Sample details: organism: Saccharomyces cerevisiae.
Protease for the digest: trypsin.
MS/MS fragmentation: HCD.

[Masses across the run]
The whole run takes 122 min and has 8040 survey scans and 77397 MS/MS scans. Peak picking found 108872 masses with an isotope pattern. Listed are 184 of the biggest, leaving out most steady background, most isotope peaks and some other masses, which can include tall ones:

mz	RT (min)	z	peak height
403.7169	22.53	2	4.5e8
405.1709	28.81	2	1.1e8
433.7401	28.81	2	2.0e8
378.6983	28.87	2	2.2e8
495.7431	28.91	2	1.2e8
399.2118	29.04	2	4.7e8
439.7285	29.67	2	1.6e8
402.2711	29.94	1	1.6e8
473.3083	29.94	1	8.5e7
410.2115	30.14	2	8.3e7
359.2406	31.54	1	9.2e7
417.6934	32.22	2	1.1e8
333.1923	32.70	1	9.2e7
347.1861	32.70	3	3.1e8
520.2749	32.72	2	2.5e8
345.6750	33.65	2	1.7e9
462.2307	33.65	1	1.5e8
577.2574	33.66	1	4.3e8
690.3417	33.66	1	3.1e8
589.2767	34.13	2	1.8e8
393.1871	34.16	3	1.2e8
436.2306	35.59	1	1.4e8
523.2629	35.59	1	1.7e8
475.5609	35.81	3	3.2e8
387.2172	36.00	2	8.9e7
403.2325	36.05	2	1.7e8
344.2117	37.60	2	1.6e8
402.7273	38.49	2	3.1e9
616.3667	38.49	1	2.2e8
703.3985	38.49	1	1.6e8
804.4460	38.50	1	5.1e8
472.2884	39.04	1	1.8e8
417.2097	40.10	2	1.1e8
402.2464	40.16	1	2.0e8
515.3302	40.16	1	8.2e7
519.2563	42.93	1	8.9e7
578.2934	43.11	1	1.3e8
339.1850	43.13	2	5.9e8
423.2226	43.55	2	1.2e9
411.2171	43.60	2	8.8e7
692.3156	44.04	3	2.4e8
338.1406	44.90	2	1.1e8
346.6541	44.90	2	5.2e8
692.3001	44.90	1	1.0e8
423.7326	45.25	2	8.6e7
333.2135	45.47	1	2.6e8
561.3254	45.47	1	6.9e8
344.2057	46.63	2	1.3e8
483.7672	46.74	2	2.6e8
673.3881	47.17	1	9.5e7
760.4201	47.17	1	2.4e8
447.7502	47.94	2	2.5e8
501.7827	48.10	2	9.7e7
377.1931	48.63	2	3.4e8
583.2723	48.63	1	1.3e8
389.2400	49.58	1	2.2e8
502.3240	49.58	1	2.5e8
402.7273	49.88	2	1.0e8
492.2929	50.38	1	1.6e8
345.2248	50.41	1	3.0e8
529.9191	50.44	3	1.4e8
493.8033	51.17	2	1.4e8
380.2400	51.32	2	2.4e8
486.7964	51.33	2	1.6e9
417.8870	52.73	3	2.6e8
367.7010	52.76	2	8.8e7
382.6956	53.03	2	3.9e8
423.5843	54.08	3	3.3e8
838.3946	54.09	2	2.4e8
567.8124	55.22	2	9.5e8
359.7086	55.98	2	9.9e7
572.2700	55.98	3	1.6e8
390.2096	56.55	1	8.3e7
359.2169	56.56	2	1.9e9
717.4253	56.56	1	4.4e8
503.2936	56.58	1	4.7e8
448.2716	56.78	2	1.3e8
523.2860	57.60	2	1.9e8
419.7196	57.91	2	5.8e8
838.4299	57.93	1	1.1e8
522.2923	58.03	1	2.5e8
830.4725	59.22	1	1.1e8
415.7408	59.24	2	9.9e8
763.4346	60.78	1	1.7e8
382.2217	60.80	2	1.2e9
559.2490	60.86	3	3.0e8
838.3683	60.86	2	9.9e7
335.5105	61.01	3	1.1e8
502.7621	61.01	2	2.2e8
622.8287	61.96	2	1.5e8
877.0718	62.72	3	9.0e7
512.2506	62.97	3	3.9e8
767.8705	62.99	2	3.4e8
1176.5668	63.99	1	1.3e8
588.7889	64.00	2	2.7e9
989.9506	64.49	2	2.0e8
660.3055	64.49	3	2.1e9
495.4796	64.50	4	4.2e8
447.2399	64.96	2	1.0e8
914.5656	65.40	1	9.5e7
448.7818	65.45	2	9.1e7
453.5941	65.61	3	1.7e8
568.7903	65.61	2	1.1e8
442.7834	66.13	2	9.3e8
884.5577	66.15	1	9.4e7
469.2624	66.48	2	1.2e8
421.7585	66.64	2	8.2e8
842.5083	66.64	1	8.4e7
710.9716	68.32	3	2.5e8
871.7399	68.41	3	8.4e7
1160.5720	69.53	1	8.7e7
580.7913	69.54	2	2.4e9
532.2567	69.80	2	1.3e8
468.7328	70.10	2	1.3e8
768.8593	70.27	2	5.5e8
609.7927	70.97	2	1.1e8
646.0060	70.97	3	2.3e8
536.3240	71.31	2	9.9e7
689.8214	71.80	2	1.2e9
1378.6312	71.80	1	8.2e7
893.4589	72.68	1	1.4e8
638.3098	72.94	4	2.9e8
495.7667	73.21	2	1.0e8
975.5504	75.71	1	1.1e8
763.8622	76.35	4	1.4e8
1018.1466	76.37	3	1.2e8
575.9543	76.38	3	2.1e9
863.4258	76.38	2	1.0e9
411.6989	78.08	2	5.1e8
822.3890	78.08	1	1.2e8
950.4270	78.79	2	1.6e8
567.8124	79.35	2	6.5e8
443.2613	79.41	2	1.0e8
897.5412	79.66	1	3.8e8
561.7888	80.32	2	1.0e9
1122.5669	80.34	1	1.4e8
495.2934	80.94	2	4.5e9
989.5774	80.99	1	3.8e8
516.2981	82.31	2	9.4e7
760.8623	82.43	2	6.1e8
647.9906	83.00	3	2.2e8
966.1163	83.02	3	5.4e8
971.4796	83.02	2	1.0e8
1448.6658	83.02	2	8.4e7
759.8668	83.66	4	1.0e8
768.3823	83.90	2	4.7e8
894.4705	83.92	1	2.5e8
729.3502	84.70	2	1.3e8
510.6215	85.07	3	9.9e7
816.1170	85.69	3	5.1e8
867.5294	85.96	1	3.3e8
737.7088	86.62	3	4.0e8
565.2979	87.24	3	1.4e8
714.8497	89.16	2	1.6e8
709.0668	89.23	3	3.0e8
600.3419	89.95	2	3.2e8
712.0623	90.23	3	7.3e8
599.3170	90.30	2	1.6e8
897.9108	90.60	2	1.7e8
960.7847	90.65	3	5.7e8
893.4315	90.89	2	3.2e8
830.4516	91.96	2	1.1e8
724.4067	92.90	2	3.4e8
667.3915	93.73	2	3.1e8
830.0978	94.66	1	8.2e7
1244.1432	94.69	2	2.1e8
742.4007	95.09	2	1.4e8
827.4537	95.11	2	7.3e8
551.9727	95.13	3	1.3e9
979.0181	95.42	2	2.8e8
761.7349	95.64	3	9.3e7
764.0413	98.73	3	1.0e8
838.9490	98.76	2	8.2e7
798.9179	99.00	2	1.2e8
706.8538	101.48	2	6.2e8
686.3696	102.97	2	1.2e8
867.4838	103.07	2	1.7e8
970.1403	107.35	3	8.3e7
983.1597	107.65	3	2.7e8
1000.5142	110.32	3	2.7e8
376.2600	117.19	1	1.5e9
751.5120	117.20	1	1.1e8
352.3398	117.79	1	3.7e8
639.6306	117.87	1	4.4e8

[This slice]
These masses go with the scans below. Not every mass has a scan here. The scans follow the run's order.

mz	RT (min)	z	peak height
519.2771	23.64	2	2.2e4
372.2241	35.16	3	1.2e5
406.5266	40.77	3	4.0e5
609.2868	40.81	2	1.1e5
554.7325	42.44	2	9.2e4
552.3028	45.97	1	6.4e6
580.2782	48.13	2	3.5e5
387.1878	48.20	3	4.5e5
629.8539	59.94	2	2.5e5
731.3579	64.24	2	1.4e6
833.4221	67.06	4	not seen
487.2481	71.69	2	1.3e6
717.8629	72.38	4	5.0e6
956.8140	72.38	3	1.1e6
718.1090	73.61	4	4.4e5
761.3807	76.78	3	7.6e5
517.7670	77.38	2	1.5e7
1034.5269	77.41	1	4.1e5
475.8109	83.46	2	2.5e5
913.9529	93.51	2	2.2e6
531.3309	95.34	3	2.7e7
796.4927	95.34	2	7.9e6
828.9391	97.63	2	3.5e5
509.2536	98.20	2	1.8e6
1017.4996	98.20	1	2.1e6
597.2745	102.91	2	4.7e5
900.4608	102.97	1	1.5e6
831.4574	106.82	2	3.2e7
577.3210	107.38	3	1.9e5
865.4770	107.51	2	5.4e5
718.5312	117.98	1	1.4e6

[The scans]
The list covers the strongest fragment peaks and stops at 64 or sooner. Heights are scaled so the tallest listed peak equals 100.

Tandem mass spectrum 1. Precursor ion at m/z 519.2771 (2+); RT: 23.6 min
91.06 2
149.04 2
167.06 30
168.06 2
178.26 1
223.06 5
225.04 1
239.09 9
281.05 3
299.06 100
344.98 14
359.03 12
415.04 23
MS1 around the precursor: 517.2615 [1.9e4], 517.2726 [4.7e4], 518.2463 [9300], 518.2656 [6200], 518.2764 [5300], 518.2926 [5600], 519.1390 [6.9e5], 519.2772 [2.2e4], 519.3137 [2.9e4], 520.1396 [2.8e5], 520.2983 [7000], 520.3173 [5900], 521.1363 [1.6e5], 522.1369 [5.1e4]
Annotation: none
Candidates: no confident match

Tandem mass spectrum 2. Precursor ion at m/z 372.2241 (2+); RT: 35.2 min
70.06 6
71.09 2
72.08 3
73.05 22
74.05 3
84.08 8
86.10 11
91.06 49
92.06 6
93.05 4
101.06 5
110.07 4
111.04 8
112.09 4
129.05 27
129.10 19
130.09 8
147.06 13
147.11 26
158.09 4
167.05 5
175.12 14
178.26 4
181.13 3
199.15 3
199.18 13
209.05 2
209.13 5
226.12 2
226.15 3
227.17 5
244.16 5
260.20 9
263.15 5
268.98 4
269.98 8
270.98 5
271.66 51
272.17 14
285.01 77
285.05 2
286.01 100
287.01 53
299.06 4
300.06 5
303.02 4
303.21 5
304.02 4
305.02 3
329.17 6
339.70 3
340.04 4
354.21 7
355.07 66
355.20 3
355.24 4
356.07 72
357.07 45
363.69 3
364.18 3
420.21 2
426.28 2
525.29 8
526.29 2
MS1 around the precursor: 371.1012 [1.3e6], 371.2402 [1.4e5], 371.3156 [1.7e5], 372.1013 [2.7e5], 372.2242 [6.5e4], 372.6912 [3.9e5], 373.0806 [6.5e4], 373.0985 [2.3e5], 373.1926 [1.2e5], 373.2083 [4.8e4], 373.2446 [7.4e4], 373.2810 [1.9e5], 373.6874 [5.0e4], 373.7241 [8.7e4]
Annotation: none
Candidates: unidentified

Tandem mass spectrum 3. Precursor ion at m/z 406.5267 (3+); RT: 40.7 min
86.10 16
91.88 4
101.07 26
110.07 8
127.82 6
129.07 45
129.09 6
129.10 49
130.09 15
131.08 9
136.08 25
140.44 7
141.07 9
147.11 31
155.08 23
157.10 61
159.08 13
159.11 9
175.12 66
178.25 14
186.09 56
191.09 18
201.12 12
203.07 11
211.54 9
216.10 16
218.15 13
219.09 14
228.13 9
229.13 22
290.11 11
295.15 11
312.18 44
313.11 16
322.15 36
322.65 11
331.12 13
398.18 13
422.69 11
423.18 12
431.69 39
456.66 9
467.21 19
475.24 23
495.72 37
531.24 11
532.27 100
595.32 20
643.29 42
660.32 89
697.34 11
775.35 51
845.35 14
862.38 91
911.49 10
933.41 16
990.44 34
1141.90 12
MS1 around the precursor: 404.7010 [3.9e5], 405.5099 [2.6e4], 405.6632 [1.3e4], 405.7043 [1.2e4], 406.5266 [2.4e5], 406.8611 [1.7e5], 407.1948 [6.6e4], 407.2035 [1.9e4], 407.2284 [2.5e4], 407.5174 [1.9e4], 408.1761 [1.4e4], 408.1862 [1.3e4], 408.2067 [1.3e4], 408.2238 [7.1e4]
Annotation:
- y4, 532.27
- y7, 862.38
- y5, 660.32
- y1, 175.12
- b2, 157.10
- QG internal, 186.09
- y6, 775.35
- a2, 129.10
- GA internal, 129.07
- y2, 312.18
- y5-NH3, 643.29
- y7++, 431.69
- y9++, 495.72
- y5-NH3++, 322.15
- y9, 990.44
- immonium Q, 101.07
- immonium Y, 136.08
- y3, 475.24
- y8++, 467.21
- y8, 933.41
- GAS internal, 216.10
- SDQ-H2O internal, 313.11
- y7-NH3, 845.35
- AS internal, 159.08
- SDQ internal, 331.12
- y7-NH3++, 423.18
- SD internal, 203.07
- y2-NH3, 295.15
- y7-H2O++, 422.69
- y10++, 531.24
- b3, 228.13
- AS-H2O internal, 141.07
- AS-CO internal, 131.08
- immonium H, 110.07
Candidates:
#1 VGAGASDQGYHR [confident]

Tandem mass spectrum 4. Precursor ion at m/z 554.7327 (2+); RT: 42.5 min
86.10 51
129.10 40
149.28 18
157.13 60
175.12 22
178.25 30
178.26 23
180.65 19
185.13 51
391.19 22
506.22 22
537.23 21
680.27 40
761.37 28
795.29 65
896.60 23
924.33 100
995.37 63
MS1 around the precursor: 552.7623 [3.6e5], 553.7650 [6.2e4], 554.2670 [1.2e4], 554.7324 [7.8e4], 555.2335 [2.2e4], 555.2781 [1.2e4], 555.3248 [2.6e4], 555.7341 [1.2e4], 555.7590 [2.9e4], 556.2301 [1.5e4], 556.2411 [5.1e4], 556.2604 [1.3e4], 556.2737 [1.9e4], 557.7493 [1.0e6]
Annotation:
- y7, 924.33
- y6, 795.29
- y8, 995.37
- a2, 157.13
- b2, 185.13
- immonium L/I, 86.10
- y5, 680.27
- y4, 506.22
- y3, 391.19
- y1, 175.12
Candidates:
#1 LAEDC[+71.0371]DSER [fairly confident]

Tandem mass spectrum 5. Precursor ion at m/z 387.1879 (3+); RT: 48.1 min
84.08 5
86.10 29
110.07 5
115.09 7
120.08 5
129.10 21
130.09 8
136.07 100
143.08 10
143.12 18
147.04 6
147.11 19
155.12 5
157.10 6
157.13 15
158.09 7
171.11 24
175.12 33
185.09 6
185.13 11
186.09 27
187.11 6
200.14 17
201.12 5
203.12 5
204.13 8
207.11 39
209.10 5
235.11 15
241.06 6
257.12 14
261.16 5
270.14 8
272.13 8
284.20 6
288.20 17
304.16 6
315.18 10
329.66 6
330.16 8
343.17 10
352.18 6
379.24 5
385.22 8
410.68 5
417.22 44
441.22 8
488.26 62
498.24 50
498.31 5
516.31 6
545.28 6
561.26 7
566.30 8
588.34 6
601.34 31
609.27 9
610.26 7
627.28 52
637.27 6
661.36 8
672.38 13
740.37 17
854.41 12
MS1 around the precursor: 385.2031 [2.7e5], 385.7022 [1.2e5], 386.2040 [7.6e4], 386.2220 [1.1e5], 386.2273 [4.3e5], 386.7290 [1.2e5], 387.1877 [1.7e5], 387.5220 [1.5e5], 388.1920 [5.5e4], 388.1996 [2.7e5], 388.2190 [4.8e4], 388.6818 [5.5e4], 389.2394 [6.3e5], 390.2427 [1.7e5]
Annotation:
- immonium Y, 136.07
- y5, 627.28
- y4, 498.24
- a2, 207.11
- y1, 175.12
- immonium L/I, 86.10
- AN internal, 186.09
- y6, 740.37
- b2, 235.11
- AAN internal, 257.12
- y7, 854.41
- AA internal, 143.08
- y5-H2O, 609.27
- y3, 441.22
- AA-CO internal, 115.09
- y5-NH3, 610.26
- y1-NH3, 158.09
- y2, 304.16
- immonium H, 110.07
Candidates:
#1 YAANIEGHER [confident]

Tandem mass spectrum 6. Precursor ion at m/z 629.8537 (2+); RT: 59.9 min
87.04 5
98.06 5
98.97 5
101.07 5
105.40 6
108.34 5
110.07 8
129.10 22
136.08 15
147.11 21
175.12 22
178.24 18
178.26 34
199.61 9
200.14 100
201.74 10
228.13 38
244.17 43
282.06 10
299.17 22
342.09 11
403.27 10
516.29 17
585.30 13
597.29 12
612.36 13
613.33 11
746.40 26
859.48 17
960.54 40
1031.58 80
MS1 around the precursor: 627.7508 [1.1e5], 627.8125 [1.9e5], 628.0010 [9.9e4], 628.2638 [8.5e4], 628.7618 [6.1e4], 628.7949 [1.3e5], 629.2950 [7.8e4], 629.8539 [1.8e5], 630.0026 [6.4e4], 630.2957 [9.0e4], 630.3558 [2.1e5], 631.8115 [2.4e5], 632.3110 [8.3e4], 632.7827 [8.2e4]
Annotation:
- a2, 200.14
- y9, 1031.58
- y8, 960.54
- b2, 228.13
- y6, 746.40
- b3, 299.17
- y1-H2O, 129.10
- y1, 147.11
- y7, 859.48
- y9++, 516.29
- y3, 403.27
- immonium Q, 101.07
Candidates:
#1 NIATIDVEQKK [confident]

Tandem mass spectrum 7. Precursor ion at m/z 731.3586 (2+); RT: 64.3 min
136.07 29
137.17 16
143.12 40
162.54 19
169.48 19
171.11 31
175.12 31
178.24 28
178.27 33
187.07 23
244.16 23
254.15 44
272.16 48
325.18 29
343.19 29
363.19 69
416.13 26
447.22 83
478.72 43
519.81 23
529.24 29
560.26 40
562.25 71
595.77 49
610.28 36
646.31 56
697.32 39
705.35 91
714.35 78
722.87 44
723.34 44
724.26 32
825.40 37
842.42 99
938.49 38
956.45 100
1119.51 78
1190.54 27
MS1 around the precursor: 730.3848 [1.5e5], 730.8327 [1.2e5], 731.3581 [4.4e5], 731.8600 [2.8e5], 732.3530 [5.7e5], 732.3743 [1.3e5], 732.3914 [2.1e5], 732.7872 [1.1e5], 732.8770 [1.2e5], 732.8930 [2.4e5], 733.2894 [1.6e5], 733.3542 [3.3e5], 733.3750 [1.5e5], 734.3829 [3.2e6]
Annotation:
- y8, 956.45
- y7, 842.42
- y6, 705.35
- y9, 1119.51
- y3, 363.19
- y11++, 646.31
- y10++, 595.77
- b3, 272.16
- b3-H2O, 254.15
- y8++, 478.72
- a2, 143.12
- y9++, 560.26
- b2, 171.11
- y1, 175.12
- b4, 343.19
- immonium Y, 136.07
- b4-H2O, 325.18
- y10, 1190.54
- a3, 244.16
Candidates:
#1 GLTAYNHNIDTSR [confident]

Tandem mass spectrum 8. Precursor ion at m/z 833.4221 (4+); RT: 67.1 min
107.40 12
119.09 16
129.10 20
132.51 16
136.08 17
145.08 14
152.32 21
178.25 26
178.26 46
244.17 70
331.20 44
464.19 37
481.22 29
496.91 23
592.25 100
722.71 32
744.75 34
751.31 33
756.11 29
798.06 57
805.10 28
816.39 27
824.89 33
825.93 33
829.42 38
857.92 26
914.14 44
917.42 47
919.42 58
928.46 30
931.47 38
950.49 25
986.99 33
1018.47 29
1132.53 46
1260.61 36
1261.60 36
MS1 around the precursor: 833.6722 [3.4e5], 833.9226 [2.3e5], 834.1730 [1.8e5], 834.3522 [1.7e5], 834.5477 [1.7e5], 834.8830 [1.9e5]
Annotation:
- b5, 592.25
- y2, 244.17
- y8, 919.42
- y10, 1132.53
- y3, 331.20
- b4, 464.19
- QSHQ internal, 481.22
- b15-H2O++, 857.92
- y17++, 950.49
- y1-H2O, 129.10
Candidates:
#1 [-17.0265]-QQSHQPQVLHHQTSLKPIQNVDEGC[+71.0371]ISPK [fairly confident]

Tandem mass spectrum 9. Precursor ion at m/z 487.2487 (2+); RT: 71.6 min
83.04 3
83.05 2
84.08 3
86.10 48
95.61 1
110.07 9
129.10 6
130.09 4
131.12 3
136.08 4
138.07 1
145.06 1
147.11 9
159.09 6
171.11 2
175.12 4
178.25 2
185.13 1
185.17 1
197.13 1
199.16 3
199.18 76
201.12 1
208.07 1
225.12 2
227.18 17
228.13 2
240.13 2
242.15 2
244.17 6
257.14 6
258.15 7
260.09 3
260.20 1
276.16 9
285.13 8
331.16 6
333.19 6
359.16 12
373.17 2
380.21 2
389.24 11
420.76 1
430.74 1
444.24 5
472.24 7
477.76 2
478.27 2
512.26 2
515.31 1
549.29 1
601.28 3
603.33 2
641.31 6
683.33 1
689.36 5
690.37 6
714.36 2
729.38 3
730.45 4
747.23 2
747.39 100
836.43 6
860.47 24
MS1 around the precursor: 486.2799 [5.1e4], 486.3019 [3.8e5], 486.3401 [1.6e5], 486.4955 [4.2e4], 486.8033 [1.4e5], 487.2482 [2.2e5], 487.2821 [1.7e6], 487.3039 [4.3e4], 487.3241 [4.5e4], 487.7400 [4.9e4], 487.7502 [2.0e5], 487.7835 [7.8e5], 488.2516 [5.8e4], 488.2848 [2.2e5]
Annotation:
- immonium L/I, 86.10
- immonium H, 110.07
- y1, 147.11
- b2, 285.13
- immonium W, 159.09
- y6, 836.43
- a2, 257.14
- y1-H2O, 129.10
- b5, 641.31
- y2, 333.19
- y5, 689.36
- y1-NH3, 130.09
- immonium K-NH3, 84.08
- b4, 512.26
- b3-H2O, 380.21
Candidates:
#1 HFLNEWK [confident]

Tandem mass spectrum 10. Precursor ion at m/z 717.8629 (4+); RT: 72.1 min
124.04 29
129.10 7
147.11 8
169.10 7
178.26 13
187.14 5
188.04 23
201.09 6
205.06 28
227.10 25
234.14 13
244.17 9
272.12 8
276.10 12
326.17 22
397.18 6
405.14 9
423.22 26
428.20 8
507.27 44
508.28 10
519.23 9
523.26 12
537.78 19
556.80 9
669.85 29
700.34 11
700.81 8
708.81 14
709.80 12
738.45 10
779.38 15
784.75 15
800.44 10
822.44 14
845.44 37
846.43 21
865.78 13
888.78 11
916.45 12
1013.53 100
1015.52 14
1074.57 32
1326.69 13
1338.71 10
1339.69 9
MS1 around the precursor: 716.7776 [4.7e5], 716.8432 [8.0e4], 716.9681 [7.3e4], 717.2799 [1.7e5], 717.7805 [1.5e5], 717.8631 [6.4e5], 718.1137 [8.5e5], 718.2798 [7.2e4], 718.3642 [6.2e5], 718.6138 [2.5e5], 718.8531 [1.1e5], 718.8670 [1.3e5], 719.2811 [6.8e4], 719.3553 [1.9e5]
Annotation:
- y9, 1013.53
- y9++, 507.27
- y7, 845.44
- y12++, 669.85
- b2, 205.06
- y7++, 423.22
- PE internal, 227.10
- EVP internal, 326.17
- b3, 276.10
- y24+++, 888.78
- y12, 1338.71
- y10++, 556.80
- b4, 405.14
- y1, 147.11
- y1-H2O, 129.10
- PA internal, 169.10
- AE internal, 201.09
Candidates:
#1 GM[Oxidation]AELNVQESKVEVPEVPAPTKNEEK [fairly confident]

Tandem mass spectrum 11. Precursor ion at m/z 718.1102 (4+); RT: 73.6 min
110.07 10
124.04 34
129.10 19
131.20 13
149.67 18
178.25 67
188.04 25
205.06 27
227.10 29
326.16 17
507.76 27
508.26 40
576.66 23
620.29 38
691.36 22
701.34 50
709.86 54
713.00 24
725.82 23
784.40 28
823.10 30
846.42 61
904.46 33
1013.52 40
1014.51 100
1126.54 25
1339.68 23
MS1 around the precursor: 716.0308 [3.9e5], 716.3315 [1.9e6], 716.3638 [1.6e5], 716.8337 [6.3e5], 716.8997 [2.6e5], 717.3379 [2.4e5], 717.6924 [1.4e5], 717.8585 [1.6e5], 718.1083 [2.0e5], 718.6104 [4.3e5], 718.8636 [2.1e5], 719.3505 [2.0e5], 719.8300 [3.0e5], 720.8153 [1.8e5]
Relative to scan 10, the neutral mass is about 0.99 Da heavier. Shared peaks include that scan's b2. Moved by the same mass, divided by the ion's charge: scan 10's y7 to 846.42, y9 to 1014.51, y9++ to 507.76, y12 to 1339.68.
Annotation:
- y9, 1014.51
- y7, 846.42
- y14++, 784.40
- b2, 205.06
- y9++, 507.76
- y12, 1339.68
- y1-H2O, 129.10
Candidates:
#1 GM[Oxidation]AELNVQESKVEVPEVPAPTKN[Deamidated]EEK [tentative]

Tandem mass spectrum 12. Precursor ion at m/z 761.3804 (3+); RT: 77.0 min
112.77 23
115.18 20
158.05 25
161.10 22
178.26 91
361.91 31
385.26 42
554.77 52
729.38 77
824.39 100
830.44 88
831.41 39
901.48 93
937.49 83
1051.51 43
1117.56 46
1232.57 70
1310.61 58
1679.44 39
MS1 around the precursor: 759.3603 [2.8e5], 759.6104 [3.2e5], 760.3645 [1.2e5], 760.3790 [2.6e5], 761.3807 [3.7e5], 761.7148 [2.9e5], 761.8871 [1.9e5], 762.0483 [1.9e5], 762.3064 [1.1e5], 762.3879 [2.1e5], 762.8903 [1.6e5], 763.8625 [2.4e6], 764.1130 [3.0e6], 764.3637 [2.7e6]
Annotation:
- b7, 824.39
- y8, 901.48
- y7, 830.44
- b8, 937.49
- y6, 729.38
- y11, 1232.57
- y10, 1117.56
- y3, 385.26
Candidates:
#1 HLTSQEQLLDSEATSQEPLR [fairly confident]

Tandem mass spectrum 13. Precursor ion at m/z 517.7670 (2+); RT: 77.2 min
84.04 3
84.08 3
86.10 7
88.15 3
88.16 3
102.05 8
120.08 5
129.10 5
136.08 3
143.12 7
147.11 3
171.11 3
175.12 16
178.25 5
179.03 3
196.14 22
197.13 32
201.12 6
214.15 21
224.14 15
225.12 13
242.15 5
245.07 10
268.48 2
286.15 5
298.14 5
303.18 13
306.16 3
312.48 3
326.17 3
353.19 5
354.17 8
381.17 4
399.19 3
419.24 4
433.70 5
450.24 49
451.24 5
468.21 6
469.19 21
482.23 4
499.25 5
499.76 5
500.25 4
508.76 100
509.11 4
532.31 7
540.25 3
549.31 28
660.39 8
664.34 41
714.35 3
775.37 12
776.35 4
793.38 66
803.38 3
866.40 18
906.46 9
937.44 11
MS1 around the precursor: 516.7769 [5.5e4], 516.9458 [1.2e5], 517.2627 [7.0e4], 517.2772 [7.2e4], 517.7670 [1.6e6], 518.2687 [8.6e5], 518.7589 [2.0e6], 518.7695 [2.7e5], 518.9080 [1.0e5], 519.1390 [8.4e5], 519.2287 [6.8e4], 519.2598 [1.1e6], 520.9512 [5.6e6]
Annotation:
- prec-H2O++, 508.76
- y6, 793.38
- y3, 450.24
- y5, 664.34
- y4, 549.31
- a2, 214.15
- b4-NH3, 469.19
- y1, 175.12
- b2-H2O, 224.14
- y2, 303.18
- b2-NH3, 225.12
- y6-H2O, 775.37
- ED internal, 245.07
- y7, 906.46
- b3-NH3, 354.17
- immonium L/I, 86.10
- b4-H2O, 468.21
- immonium F, 120.08
- y2-NH3, 286.15
- b2, 242.15
- y6-NH3, 776.35
- immonium E-H2O, 84.04
- b6-H2O, 714.35
Candidates:
#1 QLEDVFQR [confident]

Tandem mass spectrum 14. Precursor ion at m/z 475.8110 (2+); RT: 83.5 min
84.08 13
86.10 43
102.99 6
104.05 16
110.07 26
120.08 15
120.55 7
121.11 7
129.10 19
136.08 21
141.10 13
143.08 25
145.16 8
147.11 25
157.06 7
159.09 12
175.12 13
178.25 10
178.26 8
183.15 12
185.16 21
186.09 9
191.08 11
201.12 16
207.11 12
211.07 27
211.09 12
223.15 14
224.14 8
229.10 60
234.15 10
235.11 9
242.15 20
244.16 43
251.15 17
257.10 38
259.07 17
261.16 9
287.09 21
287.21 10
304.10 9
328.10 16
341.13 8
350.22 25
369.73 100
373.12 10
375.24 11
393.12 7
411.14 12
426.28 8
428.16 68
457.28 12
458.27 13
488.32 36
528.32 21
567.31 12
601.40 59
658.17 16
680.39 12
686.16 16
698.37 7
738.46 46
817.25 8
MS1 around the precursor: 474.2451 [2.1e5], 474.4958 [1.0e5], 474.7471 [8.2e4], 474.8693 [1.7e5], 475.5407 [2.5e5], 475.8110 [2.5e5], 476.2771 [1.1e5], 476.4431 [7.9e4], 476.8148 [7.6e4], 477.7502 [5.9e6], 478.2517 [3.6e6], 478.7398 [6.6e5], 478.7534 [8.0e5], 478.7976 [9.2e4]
Annotation:
- y6++, 369.73
- y5, 601.40
- y6, 738.46
- immonium L/I, 86.10
- y4, 488.32
- immonium H, 110.07
- b3, 350.22
- a2, 185.16
- y1, 175.12
- y3, 375.24
- y7++, 426.28
Candidates:
#1 VLHLLSLR [confident]

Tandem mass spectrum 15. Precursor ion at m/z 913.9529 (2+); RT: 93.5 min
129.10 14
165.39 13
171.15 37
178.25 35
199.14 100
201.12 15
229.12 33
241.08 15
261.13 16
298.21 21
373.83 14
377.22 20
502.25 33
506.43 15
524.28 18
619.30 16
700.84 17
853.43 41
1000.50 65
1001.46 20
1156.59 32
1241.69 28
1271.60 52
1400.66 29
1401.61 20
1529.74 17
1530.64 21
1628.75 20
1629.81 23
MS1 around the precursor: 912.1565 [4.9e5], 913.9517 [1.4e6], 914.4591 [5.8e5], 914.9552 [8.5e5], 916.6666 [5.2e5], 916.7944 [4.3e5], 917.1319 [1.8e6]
Annotation:
- b2, 199.14
- y8, 1000.50
- y11, 1271.60
- y7, 853.43
- a2, 171.15
- VE internal, 229.12
- y10, 1156.59
- y12, 1400.66
- b3, 298.21
- y3, 377.22
- y14, 1628.75
- y4, 524.28
- VE-CO internal, 201.12
Candidates:
#1 VVVEEN[Deamidated]GVFSNQFMVK [confident]

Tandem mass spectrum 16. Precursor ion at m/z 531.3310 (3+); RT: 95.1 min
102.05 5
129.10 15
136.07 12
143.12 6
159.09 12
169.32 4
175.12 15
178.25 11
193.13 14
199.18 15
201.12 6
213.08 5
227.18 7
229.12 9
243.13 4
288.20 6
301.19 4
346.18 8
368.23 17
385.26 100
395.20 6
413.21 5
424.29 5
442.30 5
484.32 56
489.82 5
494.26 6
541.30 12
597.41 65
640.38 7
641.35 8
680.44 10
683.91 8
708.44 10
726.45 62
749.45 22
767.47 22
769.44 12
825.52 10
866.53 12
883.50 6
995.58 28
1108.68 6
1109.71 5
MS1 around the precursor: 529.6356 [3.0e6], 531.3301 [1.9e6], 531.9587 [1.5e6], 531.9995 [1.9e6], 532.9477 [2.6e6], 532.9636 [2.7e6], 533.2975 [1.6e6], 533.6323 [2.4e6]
Annotation:
- y3, 385.26
- y5, 597.41
- y6, 726.45
- y4, 484.32
- b9, 995.58
- b7, 767.47
- b7-H2O, 749.45
- y3-NH3, 368.23
- a2, 199.18
- y1, 175.12
- y3++, 193.13
- b8, 866.53
- y6-H2O, 708.44
- y7, 825.52
- DL internal, 229.12
- b2, 227.18
- y2, 288.20
- LS internal, 201.12
- immonium E, 102.05
- EL internal, 243.13
Candidates:
#1 LLKPDLSVELVPLR [confident]

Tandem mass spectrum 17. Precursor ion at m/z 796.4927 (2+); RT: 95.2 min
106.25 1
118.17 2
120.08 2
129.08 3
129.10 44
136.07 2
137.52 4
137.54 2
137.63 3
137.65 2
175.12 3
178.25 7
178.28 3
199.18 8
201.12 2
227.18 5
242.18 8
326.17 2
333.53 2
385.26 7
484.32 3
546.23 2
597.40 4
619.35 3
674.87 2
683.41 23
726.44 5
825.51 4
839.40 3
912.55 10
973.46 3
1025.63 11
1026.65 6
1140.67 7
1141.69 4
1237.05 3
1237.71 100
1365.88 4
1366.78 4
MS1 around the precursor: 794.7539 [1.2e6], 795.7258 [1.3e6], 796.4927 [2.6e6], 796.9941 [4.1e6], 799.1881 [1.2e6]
The same neutral mass as scan 16, in a different charge state and at about the same time. Recurring here: that scan's b2, y1, y3, y4, y5, y6 and y7.
Annotation:
- y11, 1237.71
- y12++, 683.41
- y9, 1025.63
- y8, 912.55
- a2, 199.18
- LK internal, 242.18
- y3, 385.26
- y10, 1140.67
- b2, 227.18
- y6, 726.44
- y7, 825.51
- y5, 597.40
- y11++, 619.35
- y1, 175.12
- y4, 484.32
- LS internal, 201.12
Candidates:
#1 LLKPDLSVELVPLR [confident]

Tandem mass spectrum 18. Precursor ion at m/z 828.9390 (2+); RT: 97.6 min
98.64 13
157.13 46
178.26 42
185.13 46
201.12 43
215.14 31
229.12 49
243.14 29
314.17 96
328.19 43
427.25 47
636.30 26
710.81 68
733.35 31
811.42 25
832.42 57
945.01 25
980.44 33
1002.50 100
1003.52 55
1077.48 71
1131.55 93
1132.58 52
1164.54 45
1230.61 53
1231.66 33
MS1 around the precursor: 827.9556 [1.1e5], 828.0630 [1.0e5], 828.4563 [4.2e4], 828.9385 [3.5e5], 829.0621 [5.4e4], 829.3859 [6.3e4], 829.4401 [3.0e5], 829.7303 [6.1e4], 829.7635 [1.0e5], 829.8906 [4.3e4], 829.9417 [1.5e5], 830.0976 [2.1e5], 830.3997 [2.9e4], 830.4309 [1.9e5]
Annotation:
- y9, 1002.50
- b3, 314.17
- y10, 1131.55
- y7, 832.42
- y11, 1230.61
- VE internal, 229.12
- b4, 427.25
- b2, 185.13
- a2, 157.13
- IVD internal, 328.19
- VE-CO internal, 201.12
- y6, 733.35
Candidates:
#1 AIELVEGIVDEDNLK [confident]

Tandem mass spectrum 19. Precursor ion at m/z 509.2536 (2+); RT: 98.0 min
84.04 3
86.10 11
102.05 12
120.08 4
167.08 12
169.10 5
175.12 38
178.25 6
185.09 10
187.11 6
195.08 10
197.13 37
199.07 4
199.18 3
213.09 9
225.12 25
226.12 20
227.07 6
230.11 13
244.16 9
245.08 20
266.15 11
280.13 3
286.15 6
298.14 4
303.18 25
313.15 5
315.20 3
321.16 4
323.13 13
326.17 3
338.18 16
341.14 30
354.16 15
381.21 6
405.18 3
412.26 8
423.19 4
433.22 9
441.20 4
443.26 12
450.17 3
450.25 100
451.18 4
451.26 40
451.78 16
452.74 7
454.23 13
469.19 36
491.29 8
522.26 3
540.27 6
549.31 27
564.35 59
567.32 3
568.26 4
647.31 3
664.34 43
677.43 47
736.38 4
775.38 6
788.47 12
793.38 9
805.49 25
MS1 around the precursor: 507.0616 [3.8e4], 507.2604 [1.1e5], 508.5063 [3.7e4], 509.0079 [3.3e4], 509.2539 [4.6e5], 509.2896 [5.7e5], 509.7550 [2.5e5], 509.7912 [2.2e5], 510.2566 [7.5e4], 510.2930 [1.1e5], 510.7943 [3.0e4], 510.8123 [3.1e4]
Against scan 13, this peptide measures about 17.03 Da lighter. Shared peaks include that scan's y1, y2, y3, y4, y5 and y6. Moved by the same mass: that scan's b2 to 225.12.
Annotation:
- y3, 450.25
- y5, 664.34
- y1, 175.12
- a2, 197.13
- b4, 469.19
- y4, 549.31
- b2, 225.12
- y2, 303.18
- ED internal, 245.08
- b3, 354.16
- immonium E, 102.05
- immonium L/I, 86.10
- y6, 793.38
- y3-NH3, 433.22
- y6-H2O, 775.38
- ED-H2O internal, 227.07
- a5, 540.27
- y2-NH3, 286.15
- immonium F, 120.08
- b4-H2O, 451.18
- a4, 441.20
- b5, 568.26
- a3, 326.17
- a1, 84.04
- y5-NH3, 647.31
Candidates:
#1 [Gln->pyro-Glu]-QLEDVFQR [confident]

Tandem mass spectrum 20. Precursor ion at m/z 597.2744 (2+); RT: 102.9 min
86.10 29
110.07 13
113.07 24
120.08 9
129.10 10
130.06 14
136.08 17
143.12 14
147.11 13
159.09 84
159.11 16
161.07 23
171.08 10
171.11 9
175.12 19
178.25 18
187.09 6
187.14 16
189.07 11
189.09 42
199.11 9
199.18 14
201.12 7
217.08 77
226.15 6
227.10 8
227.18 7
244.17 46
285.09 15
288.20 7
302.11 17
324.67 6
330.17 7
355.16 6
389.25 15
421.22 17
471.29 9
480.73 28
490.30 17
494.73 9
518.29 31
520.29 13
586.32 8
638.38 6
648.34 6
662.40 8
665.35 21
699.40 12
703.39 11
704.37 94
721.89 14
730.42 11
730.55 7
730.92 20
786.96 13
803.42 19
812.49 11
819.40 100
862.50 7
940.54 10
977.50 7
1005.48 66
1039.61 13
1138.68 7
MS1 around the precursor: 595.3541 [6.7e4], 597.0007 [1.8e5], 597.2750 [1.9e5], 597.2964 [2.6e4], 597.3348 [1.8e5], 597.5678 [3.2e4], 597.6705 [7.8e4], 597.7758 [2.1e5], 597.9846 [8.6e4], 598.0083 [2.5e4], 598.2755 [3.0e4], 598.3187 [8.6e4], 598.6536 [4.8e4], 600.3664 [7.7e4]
Annotation:
- y6, 819.40
- y5, 704.37
- immonium W, 159.09
- y7, 1005.48
- y4, 518.29
- immonium L/I, 86.10
- a2, 161.07
- y1, 175.12
- y3, 389.25
- b2, 189.07
- y7-NH3++, 494.73
- y2, 288.20
Candidates:
#1 GMWDWETLR [confident]

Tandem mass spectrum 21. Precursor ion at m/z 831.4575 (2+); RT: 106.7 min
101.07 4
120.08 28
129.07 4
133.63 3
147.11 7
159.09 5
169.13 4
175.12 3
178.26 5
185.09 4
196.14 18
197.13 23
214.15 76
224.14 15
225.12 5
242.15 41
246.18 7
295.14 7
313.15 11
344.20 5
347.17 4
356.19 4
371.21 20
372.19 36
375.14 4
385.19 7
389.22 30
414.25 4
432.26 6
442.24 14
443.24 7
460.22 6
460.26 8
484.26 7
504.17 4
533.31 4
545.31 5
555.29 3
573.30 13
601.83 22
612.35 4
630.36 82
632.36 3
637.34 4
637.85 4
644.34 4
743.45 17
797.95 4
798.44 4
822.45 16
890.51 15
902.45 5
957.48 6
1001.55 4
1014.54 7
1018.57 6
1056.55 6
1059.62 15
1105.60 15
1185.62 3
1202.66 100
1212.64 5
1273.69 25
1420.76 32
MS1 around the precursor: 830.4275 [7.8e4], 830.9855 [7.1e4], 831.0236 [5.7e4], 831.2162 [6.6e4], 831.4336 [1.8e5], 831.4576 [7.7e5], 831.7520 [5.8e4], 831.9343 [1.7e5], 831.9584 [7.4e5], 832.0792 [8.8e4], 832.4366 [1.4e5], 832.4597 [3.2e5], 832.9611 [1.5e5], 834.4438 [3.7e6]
Annotation:
- y10, 1202.66
- y5, 630.36
- a2, 214.15
- b2, 242.15
- b3-NH3, 372.19
- y12, 1420.76
- b3, 389.22
- immonium F, 120.08
- y11, 1273.69
- y10++, 601.83
- b3-H2O, 371.21
- y6, 743.45
- prec-H2O++, 822.45
- y9, 1105.60
- b2-H2O, 224.14
- y7, 890.51
- b4-H2O, 442.24
- PSQFL internal, 573.30
- PSQ internal, 313.15
- b4, 460.26
- PSQ-H2O internal, 295.14
- PTW internal, 385.19
- b9-H2O, 1014.54
- y1, 147.11
- PTWV internal, 484.26
- y2, 246.18
- y3, 432.26
- y8, 1018.57
- PSQF internal, 460.22
- immonium W, 159.09
- b8-NH3, 902.45
- b11-H2O, 1212.64
- b2-NH3, 225.12
- y3-H2O, 414.25
- PS internal, 185.09
- y5-H2O, 612.35
- y4, 533.31
- y8-NH3, 1001.55
- a1, 101.07
- y11++, 637.34
- b6, 644.34
- y10-NH3, 1185.62
Candidates:
#1 QIFAPSQFLPTWVK [tentative]
#2 QLFAPSQFLPTWVK [tentative]

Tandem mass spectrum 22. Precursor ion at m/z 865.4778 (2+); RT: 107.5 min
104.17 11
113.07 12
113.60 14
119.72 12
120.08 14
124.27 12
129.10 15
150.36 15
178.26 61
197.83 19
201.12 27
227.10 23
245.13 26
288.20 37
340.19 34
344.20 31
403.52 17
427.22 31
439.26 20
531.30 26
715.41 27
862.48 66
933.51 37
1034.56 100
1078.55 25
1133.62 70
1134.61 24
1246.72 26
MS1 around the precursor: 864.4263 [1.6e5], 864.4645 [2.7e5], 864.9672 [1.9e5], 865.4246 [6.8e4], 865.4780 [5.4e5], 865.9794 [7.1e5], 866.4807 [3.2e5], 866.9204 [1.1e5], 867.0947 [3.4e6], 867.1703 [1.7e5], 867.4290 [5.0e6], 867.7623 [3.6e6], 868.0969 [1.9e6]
Annotation:
- y10, 1034.56
- y11, 1133.62
- y8, 862.48
- y9, 933.51
- y2, 288.20
- PEL internal, 340.19
- SPEL internal, 427.22
- VT internal, 201.12
- y7, 715.41
- y12, 1246.72
- PE internal, 227.10
- immonium F, 120.08
Candidates:
#1 VASPELVTAFAIAGDLR [fairly confident]

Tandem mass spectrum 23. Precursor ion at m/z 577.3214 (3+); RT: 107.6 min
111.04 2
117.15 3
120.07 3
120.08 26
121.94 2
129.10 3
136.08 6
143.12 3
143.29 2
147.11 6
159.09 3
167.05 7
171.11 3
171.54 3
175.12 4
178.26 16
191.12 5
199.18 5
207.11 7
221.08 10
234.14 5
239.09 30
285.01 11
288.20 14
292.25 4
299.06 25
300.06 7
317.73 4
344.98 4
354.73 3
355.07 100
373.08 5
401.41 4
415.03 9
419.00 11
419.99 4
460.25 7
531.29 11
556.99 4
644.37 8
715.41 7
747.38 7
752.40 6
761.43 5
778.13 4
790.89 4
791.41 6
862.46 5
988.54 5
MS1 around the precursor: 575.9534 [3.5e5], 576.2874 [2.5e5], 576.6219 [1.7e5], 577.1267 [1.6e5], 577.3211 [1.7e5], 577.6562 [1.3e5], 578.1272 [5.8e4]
Annotation:
- immonium F, 120.08
- y2, 288.20
- y5, 531.29
- y6, 644.37
- y4, 460.25
- y7, 715.41
- y1, 175.12
- b2, 171.11
- a2, 143.12
Candidates:
#1 VASPELVTAFAIAGDLR [fairly confident]

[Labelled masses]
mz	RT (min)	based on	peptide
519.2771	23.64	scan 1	unknown
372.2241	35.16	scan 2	unknown
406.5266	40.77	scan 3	VGAGASDQGYHR
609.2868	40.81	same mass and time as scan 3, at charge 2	VGAGASDQGYHR
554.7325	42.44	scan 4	LAEDC[+71.0371]DSER
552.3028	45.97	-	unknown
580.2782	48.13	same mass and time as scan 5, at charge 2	YAANIEGHER
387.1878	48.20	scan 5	YAANIEGHER
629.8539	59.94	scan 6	NIATIDVEQKK
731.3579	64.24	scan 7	GLTAYNHNIDTSR
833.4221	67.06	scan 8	[-17.0265]-QQSHQPQVLHHQTSLKPIQNVDEGC[+71.0371]ISPK
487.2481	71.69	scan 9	HFLNEWK
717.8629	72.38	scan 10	GM[Oxidation]AELNVQESKVEVPEVPAPTKNEEK
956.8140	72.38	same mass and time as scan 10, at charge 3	GM[Oxidation]AELNVQESKVEVPEVPAPTKNEEK
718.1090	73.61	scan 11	GM[Oxidation]AELNVQESKVEVPEVPAPTKN[Deamidated]EEK (uncertain)
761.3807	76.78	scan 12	HLTSQEQLLDSEATSQEPLR
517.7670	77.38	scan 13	QLEDVFQR
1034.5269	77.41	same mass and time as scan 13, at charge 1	QLEDVFQR
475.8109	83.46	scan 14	VLHLLSLR
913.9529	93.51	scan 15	VVVEEN[Deamidated]GVFSNQFMVK
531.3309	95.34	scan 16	LLKPDLSVELVPLR
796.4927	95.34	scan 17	LLKPDLSVELVPLR
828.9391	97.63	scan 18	AIELVEGIVDEDNLK
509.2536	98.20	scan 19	[Gln->pyro-Glu]-QLEDVFQR
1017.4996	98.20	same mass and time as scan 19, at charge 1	[Gln->pyro-Glu]-QLEDVFQR
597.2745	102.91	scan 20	GMWDWETLR
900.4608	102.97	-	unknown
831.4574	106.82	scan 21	QIFAPSQFLPTWVK (I or L uncertain)
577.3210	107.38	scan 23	VASPELVTAFAIAGDLR
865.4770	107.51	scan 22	VASPELVTAFAIAGDLR
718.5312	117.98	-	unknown